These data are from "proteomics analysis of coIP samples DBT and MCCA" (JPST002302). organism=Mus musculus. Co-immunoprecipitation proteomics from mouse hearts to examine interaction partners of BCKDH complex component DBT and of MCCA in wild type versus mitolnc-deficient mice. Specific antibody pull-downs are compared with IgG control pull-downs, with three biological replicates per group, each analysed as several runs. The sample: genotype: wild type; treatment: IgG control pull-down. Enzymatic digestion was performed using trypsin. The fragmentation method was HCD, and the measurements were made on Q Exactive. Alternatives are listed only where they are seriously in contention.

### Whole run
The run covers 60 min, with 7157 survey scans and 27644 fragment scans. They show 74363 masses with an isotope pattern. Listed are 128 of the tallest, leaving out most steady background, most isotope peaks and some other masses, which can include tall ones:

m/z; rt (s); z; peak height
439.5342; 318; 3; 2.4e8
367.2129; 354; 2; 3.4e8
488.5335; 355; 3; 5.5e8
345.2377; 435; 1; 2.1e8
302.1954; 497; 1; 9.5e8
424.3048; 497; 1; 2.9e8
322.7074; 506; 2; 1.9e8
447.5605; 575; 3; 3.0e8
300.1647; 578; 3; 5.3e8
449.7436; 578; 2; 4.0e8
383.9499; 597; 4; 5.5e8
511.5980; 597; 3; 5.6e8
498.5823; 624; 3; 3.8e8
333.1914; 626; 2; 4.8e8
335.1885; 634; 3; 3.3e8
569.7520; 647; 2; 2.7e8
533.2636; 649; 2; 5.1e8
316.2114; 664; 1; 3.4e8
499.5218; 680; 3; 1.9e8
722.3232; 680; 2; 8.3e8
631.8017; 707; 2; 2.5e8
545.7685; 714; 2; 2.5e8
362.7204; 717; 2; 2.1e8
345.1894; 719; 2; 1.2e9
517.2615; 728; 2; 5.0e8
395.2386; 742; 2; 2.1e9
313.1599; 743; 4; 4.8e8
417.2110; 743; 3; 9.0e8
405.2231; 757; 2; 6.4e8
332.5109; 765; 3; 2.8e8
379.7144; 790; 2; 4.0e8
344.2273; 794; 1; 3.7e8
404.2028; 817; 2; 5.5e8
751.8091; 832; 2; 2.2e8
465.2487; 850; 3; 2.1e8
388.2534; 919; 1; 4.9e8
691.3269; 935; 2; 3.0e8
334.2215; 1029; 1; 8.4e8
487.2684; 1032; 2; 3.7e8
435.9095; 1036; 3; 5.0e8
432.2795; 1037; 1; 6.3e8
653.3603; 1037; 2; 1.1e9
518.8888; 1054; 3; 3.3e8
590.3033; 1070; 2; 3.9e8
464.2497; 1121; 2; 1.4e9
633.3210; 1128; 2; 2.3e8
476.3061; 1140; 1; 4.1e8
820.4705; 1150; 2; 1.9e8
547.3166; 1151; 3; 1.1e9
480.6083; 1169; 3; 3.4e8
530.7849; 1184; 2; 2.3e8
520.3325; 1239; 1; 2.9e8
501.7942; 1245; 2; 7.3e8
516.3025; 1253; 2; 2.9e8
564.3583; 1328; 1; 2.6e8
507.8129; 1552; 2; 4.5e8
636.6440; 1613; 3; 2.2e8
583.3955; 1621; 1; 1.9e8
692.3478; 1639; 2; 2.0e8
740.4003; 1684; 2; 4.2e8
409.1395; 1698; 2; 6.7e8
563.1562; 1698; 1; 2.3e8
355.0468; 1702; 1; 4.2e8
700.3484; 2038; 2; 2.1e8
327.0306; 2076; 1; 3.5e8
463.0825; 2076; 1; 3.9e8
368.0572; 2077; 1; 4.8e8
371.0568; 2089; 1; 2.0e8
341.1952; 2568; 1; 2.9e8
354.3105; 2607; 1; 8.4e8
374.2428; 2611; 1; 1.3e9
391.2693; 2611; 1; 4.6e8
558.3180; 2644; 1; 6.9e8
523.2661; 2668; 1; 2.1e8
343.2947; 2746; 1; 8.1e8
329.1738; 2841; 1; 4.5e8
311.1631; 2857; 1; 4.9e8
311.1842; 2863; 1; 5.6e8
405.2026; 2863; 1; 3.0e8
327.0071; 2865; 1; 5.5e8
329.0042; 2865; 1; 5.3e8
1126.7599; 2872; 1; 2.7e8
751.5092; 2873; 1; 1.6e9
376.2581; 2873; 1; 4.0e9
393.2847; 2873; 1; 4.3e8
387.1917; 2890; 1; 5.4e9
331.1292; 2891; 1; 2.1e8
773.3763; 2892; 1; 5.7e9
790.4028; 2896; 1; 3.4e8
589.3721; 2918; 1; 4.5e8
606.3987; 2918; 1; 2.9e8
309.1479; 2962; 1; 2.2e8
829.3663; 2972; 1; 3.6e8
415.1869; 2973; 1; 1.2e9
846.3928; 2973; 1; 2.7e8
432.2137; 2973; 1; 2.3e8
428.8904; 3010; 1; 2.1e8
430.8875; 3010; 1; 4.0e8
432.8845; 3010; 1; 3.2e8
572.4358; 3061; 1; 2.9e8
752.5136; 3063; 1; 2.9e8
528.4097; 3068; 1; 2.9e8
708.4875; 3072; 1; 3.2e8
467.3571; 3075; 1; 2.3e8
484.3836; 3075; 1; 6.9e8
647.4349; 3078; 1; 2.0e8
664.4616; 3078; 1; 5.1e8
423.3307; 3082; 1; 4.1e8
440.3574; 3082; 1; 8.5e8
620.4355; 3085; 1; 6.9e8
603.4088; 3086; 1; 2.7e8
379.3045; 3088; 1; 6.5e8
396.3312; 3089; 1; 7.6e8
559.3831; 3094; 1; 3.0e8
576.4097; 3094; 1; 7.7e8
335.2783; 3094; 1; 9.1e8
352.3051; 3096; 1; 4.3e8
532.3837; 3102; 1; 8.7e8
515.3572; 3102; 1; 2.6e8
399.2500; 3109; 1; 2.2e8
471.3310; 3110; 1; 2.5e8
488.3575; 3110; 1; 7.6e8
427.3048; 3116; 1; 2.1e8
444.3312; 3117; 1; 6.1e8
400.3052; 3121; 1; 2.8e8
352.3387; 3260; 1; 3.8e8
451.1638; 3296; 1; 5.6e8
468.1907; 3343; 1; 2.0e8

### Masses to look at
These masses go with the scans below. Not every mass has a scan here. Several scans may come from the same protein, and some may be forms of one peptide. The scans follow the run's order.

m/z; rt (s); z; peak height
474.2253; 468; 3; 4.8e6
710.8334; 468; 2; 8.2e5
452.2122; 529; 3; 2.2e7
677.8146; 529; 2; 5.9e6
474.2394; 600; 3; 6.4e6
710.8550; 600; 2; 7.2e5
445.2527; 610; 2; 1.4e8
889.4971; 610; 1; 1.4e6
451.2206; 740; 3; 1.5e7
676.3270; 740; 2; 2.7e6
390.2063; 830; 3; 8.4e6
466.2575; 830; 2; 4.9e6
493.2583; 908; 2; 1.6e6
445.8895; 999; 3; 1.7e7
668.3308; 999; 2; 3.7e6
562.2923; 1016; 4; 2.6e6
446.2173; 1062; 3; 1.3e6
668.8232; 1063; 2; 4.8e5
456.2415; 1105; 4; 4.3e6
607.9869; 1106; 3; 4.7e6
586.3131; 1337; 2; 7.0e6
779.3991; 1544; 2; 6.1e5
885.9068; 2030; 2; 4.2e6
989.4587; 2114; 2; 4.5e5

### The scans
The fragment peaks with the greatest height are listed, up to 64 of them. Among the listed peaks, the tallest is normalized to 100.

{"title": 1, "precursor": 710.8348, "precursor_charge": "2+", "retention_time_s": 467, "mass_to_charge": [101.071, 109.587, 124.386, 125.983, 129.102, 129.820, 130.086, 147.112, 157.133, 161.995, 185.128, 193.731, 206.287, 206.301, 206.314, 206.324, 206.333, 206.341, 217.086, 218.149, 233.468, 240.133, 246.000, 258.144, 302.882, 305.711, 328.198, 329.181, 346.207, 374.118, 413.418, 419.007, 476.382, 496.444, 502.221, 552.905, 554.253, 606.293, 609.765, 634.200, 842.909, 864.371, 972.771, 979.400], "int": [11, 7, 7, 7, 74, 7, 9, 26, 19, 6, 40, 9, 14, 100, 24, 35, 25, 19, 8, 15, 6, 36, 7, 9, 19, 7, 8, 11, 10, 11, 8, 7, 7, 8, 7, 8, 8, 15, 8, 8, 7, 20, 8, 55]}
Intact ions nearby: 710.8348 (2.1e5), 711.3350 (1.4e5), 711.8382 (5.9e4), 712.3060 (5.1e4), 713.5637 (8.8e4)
Candidate: LAEKDEEMEQAK
Posterior probability: 99%
Runners-up: nothing close
From: Myosin-6 (Myh6, Q02566) (or a close relative)
Assigned peaks: 101.071 immonium Q; 129.102 y1-H2O+; 130.086 y1-NH3+; 147.112 y1+; 157.133 a2+; 185.128 b2+; 218.149 y2+; 328.198 y3-H2O+; 329.181 y3-NH3+; 346.207 y3+; 374.118 DEE internal; 554.253 y9++; 606.293 y5+; 609.765 y10-H2O++; 864.371 y7+; 979.400 y8+

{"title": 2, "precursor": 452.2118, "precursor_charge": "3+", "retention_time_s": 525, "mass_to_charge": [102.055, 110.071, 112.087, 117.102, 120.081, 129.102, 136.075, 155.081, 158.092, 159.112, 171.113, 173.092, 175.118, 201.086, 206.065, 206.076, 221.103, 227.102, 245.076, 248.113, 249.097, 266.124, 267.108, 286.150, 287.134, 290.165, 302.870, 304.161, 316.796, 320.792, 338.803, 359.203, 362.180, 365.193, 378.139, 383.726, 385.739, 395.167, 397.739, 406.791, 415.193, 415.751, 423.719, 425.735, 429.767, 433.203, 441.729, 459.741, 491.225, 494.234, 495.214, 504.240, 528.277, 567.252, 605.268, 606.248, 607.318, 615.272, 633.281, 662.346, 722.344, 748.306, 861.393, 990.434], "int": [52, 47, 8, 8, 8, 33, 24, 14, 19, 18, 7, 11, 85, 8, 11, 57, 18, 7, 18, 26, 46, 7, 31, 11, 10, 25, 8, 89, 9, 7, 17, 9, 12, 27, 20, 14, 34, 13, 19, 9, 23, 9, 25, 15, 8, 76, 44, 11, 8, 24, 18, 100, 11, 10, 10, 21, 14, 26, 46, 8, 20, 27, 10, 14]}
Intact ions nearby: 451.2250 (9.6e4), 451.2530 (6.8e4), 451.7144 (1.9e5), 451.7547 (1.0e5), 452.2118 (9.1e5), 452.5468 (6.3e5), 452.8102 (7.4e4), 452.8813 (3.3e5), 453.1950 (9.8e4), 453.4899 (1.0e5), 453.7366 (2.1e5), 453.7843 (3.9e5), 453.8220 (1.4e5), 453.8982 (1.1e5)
Candidate: VQHELDEAEER
Posterior probability: 99%
Runners-up: nothing close
From: Myosin-6 (Myh6, Q02566) (or a close relative)
Assigned peaks: 102.055 immonium E; 110.071 immonium H; 112.087 immonium R-NH3; 158.092 y1-NH3+; 173.092 EA-CO internal; 175.118 y1+; 201.086 EA internal; 245.076 DE internal; 249.097 HE-H2O internal; 266.124 QH internal; 267.108 HE internal; 286.150 y2-H2O+; 287.134 y2-NH3+; 304.161 y2+; 365.193 b3+; 395.167 QHE internal; 415.193 y3-H2O+; 433.203 y3+; 494.234 b4+; 495.214 HELD internal; 504.240 y4+; 607.318 b5+; 615.272 y5-H2O+; 633.281 y5+; 722.344 b6+; 748.306 y6+; 861.393 y7+; 990.434 y8+

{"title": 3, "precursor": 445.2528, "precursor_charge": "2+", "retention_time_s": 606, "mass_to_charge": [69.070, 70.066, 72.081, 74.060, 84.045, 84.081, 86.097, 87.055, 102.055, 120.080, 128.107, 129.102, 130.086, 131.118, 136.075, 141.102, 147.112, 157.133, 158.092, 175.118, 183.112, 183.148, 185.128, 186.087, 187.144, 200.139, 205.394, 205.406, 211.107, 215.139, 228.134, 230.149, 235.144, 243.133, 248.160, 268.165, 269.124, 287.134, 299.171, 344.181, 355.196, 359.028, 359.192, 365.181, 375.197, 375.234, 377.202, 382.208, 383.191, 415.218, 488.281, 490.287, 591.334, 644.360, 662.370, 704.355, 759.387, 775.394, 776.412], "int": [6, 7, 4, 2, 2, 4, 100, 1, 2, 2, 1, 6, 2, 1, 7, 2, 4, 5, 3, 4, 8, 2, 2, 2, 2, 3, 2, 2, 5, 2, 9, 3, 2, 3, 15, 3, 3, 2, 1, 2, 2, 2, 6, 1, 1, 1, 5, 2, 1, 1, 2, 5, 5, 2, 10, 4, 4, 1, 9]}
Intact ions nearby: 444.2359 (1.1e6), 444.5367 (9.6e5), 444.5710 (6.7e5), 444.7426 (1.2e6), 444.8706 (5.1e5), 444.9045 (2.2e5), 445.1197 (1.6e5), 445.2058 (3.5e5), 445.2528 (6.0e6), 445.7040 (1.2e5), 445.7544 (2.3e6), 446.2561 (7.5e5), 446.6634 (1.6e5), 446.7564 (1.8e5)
Candidate: INATLETK
Posterior probability: 99%
Runners-up: nothing close
From: Myosin-6 (Myh6, Q02566) (or a close relative)
Assigned peaks: 74.060 immonium T; 84.045 immonium E-H2O; 84.081 immonium K-NH3; 86.097 immonium L/I; 87.055 immonium N; 102.055 immonium E; 129.102 y1-H2O+; 130.086 y1-NH3+; 147.112 y1+; 158.092 NA-CO internal; 186.087 NA internal; 187.144 TL-CO internal; 200.139 a2+; 211.107 b2-NH3+; 215.139 TL internal; 228.134 b2+; 230.149 y2-H2O+; 243.133 LE internal; 248.160 y2+; 269.124 NAT-H2O internal; 287.134 NAT internal; 299.171 b3+; 344.181 TLE internal; 359.192 y3-H2O+; 377.202 y3+; 382.208 b4-H2O+; 383.191 b4-NH3+; 415.218 ATLE internal; 490.287 y4+; 591.334 y5+; 644.360 y6-H2O+; 662.370 y6+; 759.387 y7-NH3+; 776.412 y7+

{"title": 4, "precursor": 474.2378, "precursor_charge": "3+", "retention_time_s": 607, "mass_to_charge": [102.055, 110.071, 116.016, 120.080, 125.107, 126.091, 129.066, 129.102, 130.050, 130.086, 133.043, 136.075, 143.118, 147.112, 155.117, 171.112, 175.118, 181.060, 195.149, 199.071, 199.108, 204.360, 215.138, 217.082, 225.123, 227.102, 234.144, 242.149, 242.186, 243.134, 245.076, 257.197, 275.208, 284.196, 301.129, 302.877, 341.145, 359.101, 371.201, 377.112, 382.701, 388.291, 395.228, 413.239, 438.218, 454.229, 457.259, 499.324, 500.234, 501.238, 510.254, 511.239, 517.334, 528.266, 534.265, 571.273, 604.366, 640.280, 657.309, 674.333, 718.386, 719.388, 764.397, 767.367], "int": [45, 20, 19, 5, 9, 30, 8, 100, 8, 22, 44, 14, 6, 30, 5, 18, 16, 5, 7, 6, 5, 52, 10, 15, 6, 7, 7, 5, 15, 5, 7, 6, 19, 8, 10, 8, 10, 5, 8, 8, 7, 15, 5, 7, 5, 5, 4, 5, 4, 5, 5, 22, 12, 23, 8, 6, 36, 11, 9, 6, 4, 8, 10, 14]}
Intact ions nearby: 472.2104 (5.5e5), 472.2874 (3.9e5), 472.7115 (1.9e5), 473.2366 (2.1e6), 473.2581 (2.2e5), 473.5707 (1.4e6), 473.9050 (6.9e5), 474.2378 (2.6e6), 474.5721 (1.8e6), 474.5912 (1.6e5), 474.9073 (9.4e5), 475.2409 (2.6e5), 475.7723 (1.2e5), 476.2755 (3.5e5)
Candidate: (+42.01)-KLEDEC(+57.02)SELKK
Posterior probability: 90%
Runners-up: nothing close
From: Myosin-6 (Myh6, Q02566) (or a close relative)
Assigned peaks: 102.055 immonium E; 129.102 y1-H2O+; 130.086 y1-NH3+; 133.043 immonium C(cam); 143.118 a1+; 147.112 y1+; 171.112 b1+; 257.197 y2-H2O+; 275.208 y2+; 284.196 b2+; 359.101 EC(+57.02)S-H2O internal; 377.112 EC(+57.02)S internal; 382.701 y6++; 388.291 y3+; 395.228 b3-H2O+; 413.239 b3+; 438.218 y7-H2O++; 499.324 y4-H2O+; 510.254 b4-H2O+; 511.239 b4-NH3+; 517.334 y4+; 528.266 b4+; 604.366 y5+; 640.280 b5-NH3+; 657.309 b5+; 764.397 y6+

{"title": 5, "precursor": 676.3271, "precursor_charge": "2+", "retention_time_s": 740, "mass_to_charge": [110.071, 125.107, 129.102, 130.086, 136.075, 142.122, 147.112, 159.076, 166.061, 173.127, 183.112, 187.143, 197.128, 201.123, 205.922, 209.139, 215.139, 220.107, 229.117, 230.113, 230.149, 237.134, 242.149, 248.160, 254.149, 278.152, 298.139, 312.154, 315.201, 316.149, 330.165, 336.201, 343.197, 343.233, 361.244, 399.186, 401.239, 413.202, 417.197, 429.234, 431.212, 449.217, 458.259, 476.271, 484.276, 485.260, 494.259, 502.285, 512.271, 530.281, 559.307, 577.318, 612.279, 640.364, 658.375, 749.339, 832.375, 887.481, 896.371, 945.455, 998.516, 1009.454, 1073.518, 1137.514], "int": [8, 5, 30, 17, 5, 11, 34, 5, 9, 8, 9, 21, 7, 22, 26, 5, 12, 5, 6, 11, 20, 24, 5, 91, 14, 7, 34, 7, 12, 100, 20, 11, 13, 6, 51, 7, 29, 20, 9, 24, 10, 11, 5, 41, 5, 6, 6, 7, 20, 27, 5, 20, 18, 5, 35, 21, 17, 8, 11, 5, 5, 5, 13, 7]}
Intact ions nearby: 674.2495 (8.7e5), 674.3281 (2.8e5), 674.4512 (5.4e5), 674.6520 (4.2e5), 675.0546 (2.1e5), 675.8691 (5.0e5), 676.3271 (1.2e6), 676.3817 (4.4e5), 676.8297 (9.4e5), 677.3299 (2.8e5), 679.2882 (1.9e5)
Candidate: LTGAIM(+15.99)HYGNMK
Posterior probability: 99%
Runners-up: nothing close
From: Myosin-6 (Myh6, Q02566)
Assigned peaks: 110.071 immonium H; 129.102 y1-H2O+; 130.086 y1-NH3+; 136.075 immonium Y; 147.112 y1+; 187.143 a2+; 197.128 b2-H2O+; 215.139 b2+; 254.149 b3-H2O+; 278.152 y2+; 315.201 a4+; 343.197 b4+; 449.217 y4+; 612.279 y5+; 749.339 y6+; 832.375 y7-CH4SO+; 896.371 y7+; 945.455 y8-CH4SO+; 1009.454 y8+; 1073.518 y10-CH4SO+; 1137.514 y10+

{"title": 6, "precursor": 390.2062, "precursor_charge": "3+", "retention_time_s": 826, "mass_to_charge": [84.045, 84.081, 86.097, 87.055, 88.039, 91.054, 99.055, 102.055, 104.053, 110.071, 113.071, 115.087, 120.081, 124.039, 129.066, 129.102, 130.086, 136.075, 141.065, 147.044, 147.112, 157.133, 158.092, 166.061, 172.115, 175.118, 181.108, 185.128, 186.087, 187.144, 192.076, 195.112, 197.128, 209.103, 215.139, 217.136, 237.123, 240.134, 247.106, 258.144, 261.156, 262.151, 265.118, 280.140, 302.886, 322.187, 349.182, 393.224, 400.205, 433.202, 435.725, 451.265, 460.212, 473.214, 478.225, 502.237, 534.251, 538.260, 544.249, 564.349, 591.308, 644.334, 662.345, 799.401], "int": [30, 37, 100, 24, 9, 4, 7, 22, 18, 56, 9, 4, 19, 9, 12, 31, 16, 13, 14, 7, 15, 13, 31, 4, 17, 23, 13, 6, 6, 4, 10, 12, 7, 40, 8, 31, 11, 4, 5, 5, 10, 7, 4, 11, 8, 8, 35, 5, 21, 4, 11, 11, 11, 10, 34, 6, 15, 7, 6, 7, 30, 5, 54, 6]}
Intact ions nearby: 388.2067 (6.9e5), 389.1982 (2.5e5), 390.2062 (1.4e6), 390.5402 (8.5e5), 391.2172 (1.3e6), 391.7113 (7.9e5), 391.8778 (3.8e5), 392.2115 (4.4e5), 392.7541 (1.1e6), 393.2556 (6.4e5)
Candidate: NALAHALQ(+0.98)SSR
Posterior probability: 99%
Runners-up: nothing close
From: Myosin-6 (Myh6, Q02566) (or a close relative)
Assigned peaks: 86.097 immonium L/I; 87.055 a1+; 110.071 immonium H; 157.133 AL-CO internal; 158.092 a2+; 175.118 y1+; 181.108 AH-CO internal; 185.128 AL internal; 186.087 b2+; 209.103 AH internal; 262.151 y2+; 280.140 AHA internal; 322.187 LAH internal; 349.182 y3+; 393.224 ALAH internal; 400.205 y7++; 435.725 y8++; 460.212 y4-H2O+; 478.225 y4+; 591.308 y5+; 644.334 y6-H2O+; 662.345 y6+; 799.401 y7+

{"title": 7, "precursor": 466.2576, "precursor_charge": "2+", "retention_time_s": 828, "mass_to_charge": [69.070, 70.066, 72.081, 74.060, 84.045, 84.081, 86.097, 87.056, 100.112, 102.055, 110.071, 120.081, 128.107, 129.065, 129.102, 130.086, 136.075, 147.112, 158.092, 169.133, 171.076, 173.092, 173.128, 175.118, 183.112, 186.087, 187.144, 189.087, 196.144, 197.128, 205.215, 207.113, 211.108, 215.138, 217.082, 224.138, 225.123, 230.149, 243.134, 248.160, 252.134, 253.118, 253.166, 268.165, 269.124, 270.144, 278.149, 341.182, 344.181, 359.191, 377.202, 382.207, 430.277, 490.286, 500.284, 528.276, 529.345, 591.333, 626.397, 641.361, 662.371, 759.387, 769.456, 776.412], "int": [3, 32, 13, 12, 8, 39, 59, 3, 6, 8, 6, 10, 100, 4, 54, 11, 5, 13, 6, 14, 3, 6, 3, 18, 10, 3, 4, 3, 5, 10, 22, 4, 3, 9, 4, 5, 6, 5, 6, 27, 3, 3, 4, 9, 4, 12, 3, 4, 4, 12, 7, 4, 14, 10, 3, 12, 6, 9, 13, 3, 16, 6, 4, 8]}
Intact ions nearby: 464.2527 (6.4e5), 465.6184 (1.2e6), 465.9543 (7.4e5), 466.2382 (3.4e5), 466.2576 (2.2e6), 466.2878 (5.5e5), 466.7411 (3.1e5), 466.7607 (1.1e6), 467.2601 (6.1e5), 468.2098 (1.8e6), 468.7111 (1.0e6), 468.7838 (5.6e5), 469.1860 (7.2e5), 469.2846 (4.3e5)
Compared with scan 3, the neutral mass is about 42.01 Da heavier. Recurring here: that scan's y1+, y2+, y3+, y4+, y5+, y6+ and y7+. Moved by the same mass: that scan's b2+ to 270.144, b3+ to 341.182.
Candidate: (+42.01)-INATLETK
Posterior probability: 90%
Runners-up: nothing close
From: Myosin-6 (Myh6, Q02566) (or a close relative)
Assigned peaks: 74.060 immonium T; 84.045 immonium E-H2O; 84.081 immonium K-NH3; 86.097 immonium L/I; 87.056 immonium N; 102.055 immonium E; 128.107 a1+; 129.102 y1-H2O+; 130.086 y1-NH3+; 147.112 y1+; 158.092 NA-CO internal; 173.092 AT internal; 186.087 NA internal; 187.144 TL-CO internal; 197.128 TL-H2O internal; 215.138 TL internal; 225.123 LE-H2O internal; 230.149 y2-H2O+; 243.134 LE internal; 248.160 y2+; 252.134 b2-H2O+; 253.118 b2-NH3+; 270.144 b2+; 341.182 b3+; 344.181 TLE internal; 359.191 y3-H2O+; 377.202 y3+; 490.286 y4+; 591.333 y5+; 662.371 y6+; 759.387 y7-NH3+; 776.412 y7+

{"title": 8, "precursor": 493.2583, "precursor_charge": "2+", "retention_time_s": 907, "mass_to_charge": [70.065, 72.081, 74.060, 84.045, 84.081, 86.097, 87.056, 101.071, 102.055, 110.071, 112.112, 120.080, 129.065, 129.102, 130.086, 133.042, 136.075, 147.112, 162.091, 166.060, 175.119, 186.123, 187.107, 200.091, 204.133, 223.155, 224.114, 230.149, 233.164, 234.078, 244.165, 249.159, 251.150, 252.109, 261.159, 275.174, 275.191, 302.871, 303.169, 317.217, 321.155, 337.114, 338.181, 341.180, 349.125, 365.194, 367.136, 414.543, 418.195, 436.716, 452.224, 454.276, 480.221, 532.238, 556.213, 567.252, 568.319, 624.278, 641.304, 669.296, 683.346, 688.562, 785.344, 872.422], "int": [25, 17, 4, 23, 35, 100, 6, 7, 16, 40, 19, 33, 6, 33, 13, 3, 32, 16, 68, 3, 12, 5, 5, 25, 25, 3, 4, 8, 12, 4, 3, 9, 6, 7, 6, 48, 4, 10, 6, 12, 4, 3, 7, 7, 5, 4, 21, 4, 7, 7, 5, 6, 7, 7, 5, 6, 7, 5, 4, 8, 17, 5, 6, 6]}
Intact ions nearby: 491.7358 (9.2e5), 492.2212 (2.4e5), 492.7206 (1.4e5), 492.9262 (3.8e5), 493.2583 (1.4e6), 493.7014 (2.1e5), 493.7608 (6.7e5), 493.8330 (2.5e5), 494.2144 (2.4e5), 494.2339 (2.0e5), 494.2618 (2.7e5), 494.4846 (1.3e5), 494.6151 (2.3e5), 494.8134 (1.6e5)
Candidate: unidentified

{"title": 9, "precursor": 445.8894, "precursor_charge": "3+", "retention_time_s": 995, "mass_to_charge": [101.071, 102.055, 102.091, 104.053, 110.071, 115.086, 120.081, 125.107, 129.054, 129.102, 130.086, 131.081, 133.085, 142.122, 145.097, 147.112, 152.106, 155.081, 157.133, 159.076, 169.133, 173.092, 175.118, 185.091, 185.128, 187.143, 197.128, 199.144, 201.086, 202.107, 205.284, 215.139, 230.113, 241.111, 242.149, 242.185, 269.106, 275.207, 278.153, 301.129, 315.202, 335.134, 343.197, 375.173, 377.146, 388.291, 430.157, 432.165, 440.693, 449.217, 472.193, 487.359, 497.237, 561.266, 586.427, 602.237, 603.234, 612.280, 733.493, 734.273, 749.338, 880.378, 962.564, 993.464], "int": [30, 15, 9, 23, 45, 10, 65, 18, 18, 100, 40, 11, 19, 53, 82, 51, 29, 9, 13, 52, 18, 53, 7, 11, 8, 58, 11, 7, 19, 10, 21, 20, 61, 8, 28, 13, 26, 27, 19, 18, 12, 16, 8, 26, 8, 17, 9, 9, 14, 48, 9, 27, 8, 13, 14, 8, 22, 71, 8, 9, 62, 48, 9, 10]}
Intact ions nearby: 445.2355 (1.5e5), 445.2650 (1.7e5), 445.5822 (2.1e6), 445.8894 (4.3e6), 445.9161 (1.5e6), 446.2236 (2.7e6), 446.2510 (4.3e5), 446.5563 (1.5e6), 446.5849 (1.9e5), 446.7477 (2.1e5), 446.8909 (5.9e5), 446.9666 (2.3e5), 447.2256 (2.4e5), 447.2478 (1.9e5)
Relative to scan 5, this peptide measures about 15.99 Da lighter. Shared peaks include that scan's b2+, b4+, y1+, y2+, y4+, y5+ and y6+. Shifted by that mass: that scan's y7+ to 880.378, y8+ to 993.464.
Candidate: LTGAIMHYGNMK
Posterior probability: 99%
Runners-up: nothing close
From: Myosin-6 (Myh6, Q02566)
Assigned peaks: 104.053 immonium M; 110.071 immonium H; 129.102 y1-H2O+; 130.086 y1-NH3+; 147.112 y1+; 187.143 a2+; 197.128 b2-H2O+; 215.139 b2+; 230.113 TGA internal; 242.149 GAI internal; 278.153 y2+; 315.202 a4+; 335.134 YGN internal; 343.197 b4+; 375.173 y6++; 440.693 y7++; 449.217 y4+; 472.193 HYGN internal; 497.237 y8++; 561.266 y10++; 612.280 y5+; 749.338 y6+; 880.378 y7+; 993.464 y8+
Apparently also in the isolation window: TAAENDFVVLKK/3 at m/z 445.58, with 173.092 b2+; 275.207 y2+; 388.291 y3+; 487.359 y4+; 586.427 y5+; 602.237 b6+; 733.493 y6+; 962.564 y8+

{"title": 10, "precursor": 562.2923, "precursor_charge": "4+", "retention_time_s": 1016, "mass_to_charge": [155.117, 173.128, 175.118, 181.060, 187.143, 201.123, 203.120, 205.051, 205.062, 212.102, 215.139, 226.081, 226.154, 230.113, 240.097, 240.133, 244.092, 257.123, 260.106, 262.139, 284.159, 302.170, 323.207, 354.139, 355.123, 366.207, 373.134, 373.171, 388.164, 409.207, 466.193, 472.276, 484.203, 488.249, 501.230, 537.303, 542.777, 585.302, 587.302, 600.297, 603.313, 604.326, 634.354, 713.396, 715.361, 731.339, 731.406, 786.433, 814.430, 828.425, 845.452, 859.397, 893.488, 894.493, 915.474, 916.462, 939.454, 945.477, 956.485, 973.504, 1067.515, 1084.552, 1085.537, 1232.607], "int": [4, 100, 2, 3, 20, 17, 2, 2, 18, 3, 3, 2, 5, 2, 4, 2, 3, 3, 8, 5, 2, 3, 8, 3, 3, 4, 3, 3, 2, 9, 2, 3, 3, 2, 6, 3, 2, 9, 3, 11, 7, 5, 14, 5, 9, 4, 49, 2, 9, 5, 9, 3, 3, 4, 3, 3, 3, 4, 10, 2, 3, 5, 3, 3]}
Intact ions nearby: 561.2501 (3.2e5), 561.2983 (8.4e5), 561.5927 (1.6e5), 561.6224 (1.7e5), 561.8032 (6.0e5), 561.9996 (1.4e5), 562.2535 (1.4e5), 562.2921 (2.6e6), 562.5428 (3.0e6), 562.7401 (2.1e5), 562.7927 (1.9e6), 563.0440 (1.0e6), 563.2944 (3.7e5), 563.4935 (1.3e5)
Candidate: TVTIKEDQVMQQNPPKFDK
Posterior probability: 99%
Runners-up: nothing close
From: Myosin-6 (Myh6, Q02566)
Assigned peaks: 173.128 a2+; 187.143 TI-CO internal; 201.123 b2+; 212.102 NP internal; 215.139 TI internal; 226.154 PK internal; 244.092 DQ internal; 257.123 QQ internal; 260.106 MQ internal; 262.139 y2+; 284.159 b3-H2O+; 302.170 b3+; 323.207 PPK internal; 355.123 EDQ-H2O internal; 366.207 y6++; 373.134 EDQ internal; 373.171 KED internal; 388.164 MQQ internal; 409.207 y3+; 472.276 TIKE internal; 488.249 PKFD internal; 501.230 KEDQ internal; 537.303 y4+; 542.777 y9-NH3++; 585.302 PPKFD internal; 634.354 y5+; 713.396 y6-H2O+; 731.406 y6+; 828.425 y7-NH3+; 845.452 y7+; 915.474 b8+; 956.485 y8-NH3+; 973.504 y8+; 1232.607 y10+

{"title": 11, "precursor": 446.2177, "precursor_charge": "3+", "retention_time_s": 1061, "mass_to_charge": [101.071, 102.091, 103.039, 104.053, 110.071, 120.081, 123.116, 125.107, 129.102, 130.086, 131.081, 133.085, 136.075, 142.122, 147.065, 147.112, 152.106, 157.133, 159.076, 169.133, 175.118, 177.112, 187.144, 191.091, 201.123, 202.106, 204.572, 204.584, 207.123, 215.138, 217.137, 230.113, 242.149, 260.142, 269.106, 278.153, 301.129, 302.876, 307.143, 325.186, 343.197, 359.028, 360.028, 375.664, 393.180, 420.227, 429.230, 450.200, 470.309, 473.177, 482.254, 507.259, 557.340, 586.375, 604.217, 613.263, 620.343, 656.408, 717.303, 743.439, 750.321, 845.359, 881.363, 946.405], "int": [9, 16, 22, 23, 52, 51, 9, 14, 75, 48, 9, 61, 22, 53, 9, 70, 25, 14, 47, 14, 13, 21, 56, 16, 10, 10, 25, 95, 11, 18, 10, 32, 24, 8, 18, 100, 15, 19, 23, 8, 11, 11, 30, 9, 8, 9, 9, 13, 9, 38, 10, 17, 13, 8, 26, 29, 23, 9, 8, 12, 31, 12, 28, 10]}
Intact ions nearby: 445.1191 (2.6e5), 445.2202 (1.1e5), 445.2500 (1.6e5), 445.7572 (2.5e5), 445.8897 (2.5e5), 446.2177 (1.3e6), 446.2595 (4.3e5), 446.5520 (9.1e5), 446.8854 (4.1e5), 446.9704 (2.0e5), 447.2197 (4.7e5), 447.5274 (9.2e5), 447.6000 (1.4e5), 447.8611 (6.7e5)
Against scan 9, this peptide measures about 0.98 Da heavier. The peaks in common include scan 9's b2+, b4+, y1+ and y2+. Moved by the same mass, divided by the ion's charge: that scan's y4+ to 450.200, y5+ to 613.263, y6+ to 750.321, y6++ to 375.664, y7+ to 881.363.
Candidate: LTGAIMHYGN(+0.98)MK
Posterior probability: 99%
Runners-up: nothing close
From: Myosin-6 (Myh6, Q02566)
Assigned peaks: 104.053 immonium M; 110.071 immonium H; 129.102 y1-H2O+; 130.086 y1-NH3+; 136.075 immonium Y; 147.112 y1+; 187.144 a2+; 215.138 b2+; 230.113 TGA internal; 242.149 GAI internal; 260.142 y2-H2O+; 278.153 y2+; 325.186 b4-H2O+; 343.197 b4+; 375.664 y6++; 393.180 y3+; 450.200 y4+; 473.177 HYGN(+0.98) internal; 613.263 y5+; 750.321 y6+; 881.363 y7+

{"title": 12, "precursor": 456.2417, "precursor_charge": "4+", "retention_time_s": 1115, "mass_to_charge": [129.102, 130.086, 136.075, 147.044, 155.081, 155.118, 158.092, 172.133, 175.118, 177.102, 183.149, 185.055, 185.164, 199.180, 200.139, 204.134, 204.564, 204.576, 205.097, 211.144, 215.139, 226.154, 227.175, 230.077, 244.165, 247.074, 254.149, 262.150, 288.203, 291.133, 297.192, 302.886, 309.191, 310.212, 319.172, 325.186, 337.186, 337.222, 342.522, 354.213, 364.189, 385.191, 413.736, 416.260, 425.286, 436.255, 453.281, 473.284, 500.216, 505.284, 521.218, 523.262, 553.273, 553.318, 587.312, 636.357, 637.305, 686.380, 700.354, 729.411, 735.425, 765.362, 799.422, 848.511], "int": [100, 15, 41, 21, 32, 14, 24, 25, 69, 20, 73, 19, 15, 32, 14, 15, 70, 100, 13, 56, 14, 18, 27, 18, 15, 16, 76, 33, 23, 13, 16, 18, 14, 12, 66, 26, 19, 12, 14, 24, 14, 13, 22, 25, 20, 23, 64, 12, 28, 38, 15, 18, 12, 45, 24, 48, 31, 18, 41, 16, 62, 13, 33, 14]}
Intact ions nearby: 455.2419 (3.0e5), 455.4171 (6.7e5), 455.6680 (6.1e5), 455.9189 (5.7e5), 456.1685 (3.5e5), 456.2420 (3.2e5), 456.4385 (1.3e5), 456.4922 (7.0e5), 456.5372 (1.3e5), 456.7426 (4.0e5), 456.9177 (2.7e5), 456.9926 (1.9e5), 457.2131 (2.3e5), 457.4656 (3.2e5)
Candidate: KAPGVMDNPLVM(+15.99)HQLR
Posterior probability: 99%
Runners-up: nothing close
From: Myosin-6 (Myh6, Q02566)
Assigned peaks: 158.092 y1-NH3+; 175.118 y1+; 200.139 b2+; 254.149 PGV internal; 288.203 y2+; 297.192 b3+; 310.212 PLV internal; 325.186 NPL internal; 354.213 b4+; 385.191 PGVM internal; 416.260 y3+; 425.286 a5+; 436.255 b5-NH3+; 453.281 b5+; 473.284 y8-CH4SO++; 500.216 PGVMD internal; 505.284 y8++; 553.318 y4+; 636.357 y5-CH4SO+; 700.354 y5+; 735.425 y6-CH4SO+; 799.422 y6+; 848.511 y7-CH4SO+

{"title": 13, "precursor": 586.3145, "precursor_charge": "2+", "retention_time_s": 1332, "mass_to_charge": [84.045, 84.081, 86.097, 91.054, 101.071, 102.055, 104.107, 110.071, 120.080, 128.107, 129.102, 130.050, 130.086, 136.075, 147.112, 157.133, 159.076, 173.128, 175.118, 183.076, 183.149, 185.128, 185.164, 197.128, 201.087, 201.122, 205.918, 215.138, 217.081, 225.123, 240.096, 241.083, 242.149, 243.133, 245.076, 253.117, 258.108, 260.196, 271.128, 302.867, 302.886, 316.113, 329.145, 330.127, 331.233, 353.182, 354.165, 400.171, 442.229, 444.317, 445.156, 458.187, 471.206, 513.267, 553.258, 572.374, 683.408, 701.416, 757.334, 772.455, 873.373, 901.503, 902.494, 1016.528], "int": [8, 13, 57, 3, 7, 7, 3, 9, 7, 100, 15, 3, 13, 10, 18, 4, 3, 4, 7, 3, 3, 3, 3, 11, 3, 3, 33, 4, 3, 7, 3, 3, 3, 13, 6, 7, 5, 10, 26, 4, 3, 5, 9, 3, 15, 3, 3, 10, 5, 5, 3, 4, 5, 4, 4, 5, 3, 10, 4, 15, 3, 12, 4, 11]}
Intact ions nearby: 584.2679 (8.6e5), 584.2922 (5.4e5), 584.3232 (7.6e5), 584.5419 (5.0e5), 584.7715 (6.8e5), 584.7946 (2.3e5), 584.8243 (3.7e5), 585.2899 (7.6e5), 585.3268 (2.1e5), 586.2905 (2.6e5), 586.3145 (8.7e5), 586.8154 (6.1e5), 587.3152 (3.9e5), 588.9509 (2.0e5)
Candidate: (+42.01)-LDEAEQLALK
Posterior probability: 45%
Runners-up: (+42.01)-LDEAEQIALK [45%]
From: Myosin-6 (Myh6, Q02566) (or a close relative)
Assigned peaks for the leading candidate: 84.045 immonium E-H2O; 84.081 immonium K-NH3; 86.097 immonium L/I; 101.071 immonium Q; 102.055 immonium E; 128.107 a1+; 129.102 y1-H2O+; 130.086 y1-NH3+; 147.112 y1+; 157.133 LA-CO internal; 183.076 EA-H2O internal; 185.128 LA internal; 201.087 EA internal; 217.081 DE-CO internal; 240.096 EQ-H2O internal; 242.149 QL internal; 243.133 a2+; 245.076 DE internal; 253.117 b2-H2O+; 258.108 EQ internal; 260.196 y2+; 271.128 b2+; 316.113 DEA internal; 329.145 AEQ internal; 330.127 EAE internal; 331.233 y3+; 400.171 b3+; 442.229 AEQL internal; 444.317 y4+; 445.156 DEAE internal; 458.187 EAEQ internal; 471.206 b4+; 572.374 y5+; 683.408 y6-H2O+; 701.416 y6+; 772.455 y7+; 901.503 y8+; 1016.528 y9+

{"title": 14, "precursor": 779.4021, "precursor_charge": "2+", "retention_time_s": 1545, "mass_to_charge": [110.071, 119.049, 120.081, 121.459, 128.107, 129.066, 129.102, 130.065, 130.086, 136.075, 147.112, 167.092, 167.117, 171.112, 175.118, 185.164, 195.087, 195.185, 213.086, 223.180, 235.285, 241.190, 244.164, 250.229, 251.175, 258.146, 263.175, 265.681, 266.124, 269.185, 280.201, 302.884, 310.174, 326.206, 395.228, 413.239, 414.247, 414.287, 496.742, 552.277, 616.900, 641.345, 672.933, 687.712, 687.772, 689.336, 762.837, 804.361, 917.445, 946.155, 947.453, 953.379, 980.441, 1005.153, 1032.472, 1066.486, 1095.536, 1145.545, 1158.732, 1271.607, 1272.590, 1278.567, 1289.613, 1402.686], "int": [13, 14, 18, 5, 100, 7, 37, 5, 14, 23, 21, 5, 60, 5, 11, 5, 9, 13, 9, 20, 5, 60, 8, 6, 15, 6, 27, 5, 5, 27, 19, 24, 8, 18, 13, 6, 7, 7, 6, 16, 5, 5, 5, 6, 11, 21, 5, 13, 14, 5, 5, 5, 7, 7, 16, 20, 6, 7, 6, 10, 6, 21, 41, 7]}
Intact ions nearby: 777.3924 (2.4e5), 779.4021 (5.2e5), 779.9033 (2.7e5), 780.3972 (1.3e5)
Candidate: (+42.01)-LLGSLDIDHNQYK
Posterior probability: 85%
Runners-up: something else [15%]
From: Myosin-6 (Myh6, Q02566) (or a close relative)
Assigned peaks: 110.071 immonium H; 128.107 a1+; 129.102 y1-H2O+; 130.086 y1-NH3+; 136.075 immonium Y; 147.112 y1+; 171.112 LG internal; 241.190 a2+; 251.175 b2-H2O+; 258.146 LGS internal; 269.185 b2+; 310.174 y2+; 326.206 b3+; 395.228 b4-H2O+; 413.239 b4+; 552.277 y4+; 641.345 b6+; 689.336 y5+; 804.361 y6+; 917.445 y7+; 1032.472 y8+; 1145.545 y9+; 1271.607 y11-H2O+; 1272.590 y11-NH3+; 1289.613 y11+; 1402.686 y12+

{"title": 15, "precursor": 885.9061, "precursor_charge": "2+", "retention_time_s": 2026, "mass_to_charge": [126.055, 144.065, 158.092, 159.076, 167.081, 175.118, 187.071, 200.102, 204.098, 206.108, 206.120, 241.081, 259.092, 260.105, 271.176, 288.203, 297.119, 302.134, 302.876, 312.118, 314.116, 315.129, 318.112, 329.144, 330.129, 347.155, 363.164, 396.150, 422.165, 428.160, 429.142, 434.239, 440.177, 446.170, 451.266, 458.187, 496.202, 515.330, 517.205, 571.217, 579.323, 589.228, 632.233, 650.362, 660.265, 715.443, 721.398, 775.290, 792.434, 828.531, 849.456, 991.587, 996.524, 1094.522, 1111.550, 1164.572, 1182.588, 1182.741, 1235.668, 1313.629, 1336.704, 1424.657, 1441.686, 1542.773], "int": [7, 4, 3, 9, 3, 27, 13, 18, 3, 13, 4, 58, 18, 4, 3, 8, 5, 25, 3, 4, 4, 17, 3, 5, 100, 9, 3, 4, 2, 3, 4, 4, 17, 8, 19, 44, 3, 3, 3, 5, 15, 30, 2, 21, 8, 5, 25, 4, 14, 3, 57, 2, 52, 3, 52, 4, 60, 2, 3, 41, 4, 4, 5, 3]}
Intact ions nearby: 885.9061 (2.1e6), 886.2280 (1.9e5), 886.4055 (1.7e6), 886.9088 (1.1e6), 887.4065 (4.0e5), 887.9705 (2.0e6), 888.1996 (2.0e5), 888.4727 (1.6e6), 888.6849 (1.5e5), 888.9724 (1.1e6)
Candidate: (+42.01)-TDAQMADFGAAAQYLR
Posterior probability: 99%
Runners-up: nothing close
From: Myosin-6 (Myh6, Q02566)
Assigned peaks: 144.065 b1+; 158.092 y1-NH3+; 159.076 DA-CO internal; 175.118 y1+; 187.071 DA internal; 200.102 AQ internal; 241.081 b2-H2O+; 259.092 b2+; 260.105 QM internal; 271.176 y2-NH3+; 288.203 y2+; 302.134 a3+; 312.118 b3-H2O+; 315.129 DAQ internal; 318.112 MAD internal; 330.129 b3+; 363.164 AQY internal; 434.239 y3-NH3+; 440.177 b4-H2O+; 446.170 DAQM internal; 451.266 y3+; 458.187 b4+; 571.217 b5-H2O+; 579.323 y4+; 589.228 b5+; 650.362 y5+; 660.265 b6+; 721.398 y6+; 775.290 b7+; 792.434 y7+; 849.456 y8+; 996.524 y9+; 1094.522 y10-NH3+; 1111.550 y10+; 1164.572 y11-H2O+; 1182.588 y11+; 1313.629 y12+; 1424.657 y13-NH3+; 1441.686 y13+

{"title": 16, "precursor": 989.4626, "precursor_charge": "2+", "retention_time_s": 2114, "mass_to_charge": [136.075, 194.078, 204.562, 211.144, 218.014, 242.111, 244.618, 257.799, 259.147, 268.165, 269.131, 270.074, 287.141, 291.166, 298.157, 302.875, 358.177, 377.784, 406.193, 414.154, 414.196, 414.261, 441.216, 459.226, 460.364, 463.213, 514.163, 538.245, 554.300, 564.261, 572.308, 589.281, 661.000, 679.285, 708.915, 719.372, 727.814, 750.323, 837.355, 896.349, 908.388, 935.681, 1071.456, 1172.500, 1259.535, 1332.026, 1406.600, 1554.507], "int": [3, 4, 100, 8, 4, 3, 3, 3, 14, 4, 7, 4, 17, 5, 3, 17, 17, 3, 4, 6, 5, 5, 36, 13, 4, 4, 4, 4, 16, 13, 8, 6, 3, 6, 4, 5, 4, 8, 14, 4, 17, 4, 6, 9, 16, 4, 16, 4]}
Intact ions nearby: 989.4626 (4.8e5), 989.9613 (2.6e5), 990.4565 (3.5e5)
Candidate: (+26.02)-LM(+15.99)ATLFSTYASADTGDSGK
Posterior probability: 90%
Runners-up: nothing close
From: Myosin-6 (Myh6, Q02566)
Assigned peaks: 136.075 immonium Y; 259.147 a2+; 269.131 b2-H2O+; 287.141 b2+; 291.166 y3+; 358.177 b3+; 406.193 y4+; 441.216 b4-H2O+; 459.226 b4+; 463.213 y5+; 554.300 b5-H2O+; 564.261 y6+; 572.308 b5+; 679.285 y7+; 719.372 b6+; 750.323 y8+; 837.355 y9+; 908.388 y10+; 1071.456 y11+; 1172.500 y12+; 1259.535 y13+; 1406.600 y14+

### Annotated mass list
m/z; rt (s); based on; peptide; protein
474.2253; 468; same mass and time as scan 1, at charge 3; LAEKDEEMEQAK; Myh6 (or a close relative)
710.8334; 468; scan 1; LAEKDEEMEQAK; Myh6 (or a close relative)
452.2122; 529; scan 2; VQHELDEAEER; Myh6 (or a close relative)
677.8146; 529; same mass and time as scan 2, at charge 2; VQHELDEAEER; Myh6 (or a close relative)
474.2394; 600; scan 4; (+42.01)-KLEDEC(+57.02)SELKK; Myh6 (or a close relative)
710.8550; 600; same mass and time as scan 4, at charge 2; (+42.01)-KLEDEC(+57.02)SELKK; Myh6 (or a close relative)
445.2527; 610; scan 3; INATLETK; Myh6 (or a close relative)
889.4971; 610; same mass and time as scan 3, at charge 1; INATLETK; Myh6 (or a close relative)
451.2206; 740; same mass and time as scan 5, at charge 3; LTGAIM(+15.99)HYGNMK; Myh6
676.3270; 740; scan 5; LTGAIM(+15.99)HYGNMK; Myh6
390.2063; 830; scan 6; NALAHALQ(+0.98)SSR; Myh6 (or a close relative)
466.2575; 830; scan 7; (+42.01)-INATLETK; Myh6 (or a close relative)
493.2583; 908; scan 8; unknown; -
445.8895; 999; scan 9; LTGAIMHYGNMK; Myh6
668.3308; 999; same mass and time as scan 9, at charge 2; LTGAIMHYGNMK; Myh6
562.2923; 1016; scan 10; TVTIKEDQVMQQNPPKFDK; Myh6
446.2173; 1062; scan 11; LTGAIMHYGN(+0.98)MK; Myh6
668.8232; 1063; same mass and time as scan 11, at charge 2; LTGAIMHYGN(+0.98)MK; Myh6
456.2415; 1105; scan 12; KAPGVMDNPLVM(+15.99)HQLR; Myh6
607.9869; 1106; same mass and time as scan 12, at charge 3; KAPGVMDNPLVM(+15.99)HQLR; Myh6
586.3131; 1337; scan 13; (+42.01)-LDEAEQLALK (I or L uncertain); Myh6 (or a close relative)
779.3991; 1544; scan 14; (+42.01)-LLGSLDIDHNQYK; Myh6 (or a close relative)
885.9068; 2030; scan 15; (+42.01)-TDAQMADFGAAAQYLR; Myh6
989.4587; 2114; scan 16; (+26.02)-LM(+15.99)ATLFSTYASADTGDSGK; Myh6

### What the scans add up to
- Scans 1, 2, 3, 4, 5, 6, 7, 9, 10, 11, 12, 13, 14, 15 and 16: 12 peptides of Myosin-6 (Myh6, Q02566). These scans cover residues 2-17, 68-86, 353-364, 444-451, 617-635, 681-696, 747-759, 944-954, 1329-1339, 1578-1589, 1799-1808 and 1901-1911 of its 1938 residues. 7 of the peptides could also come from a close relative.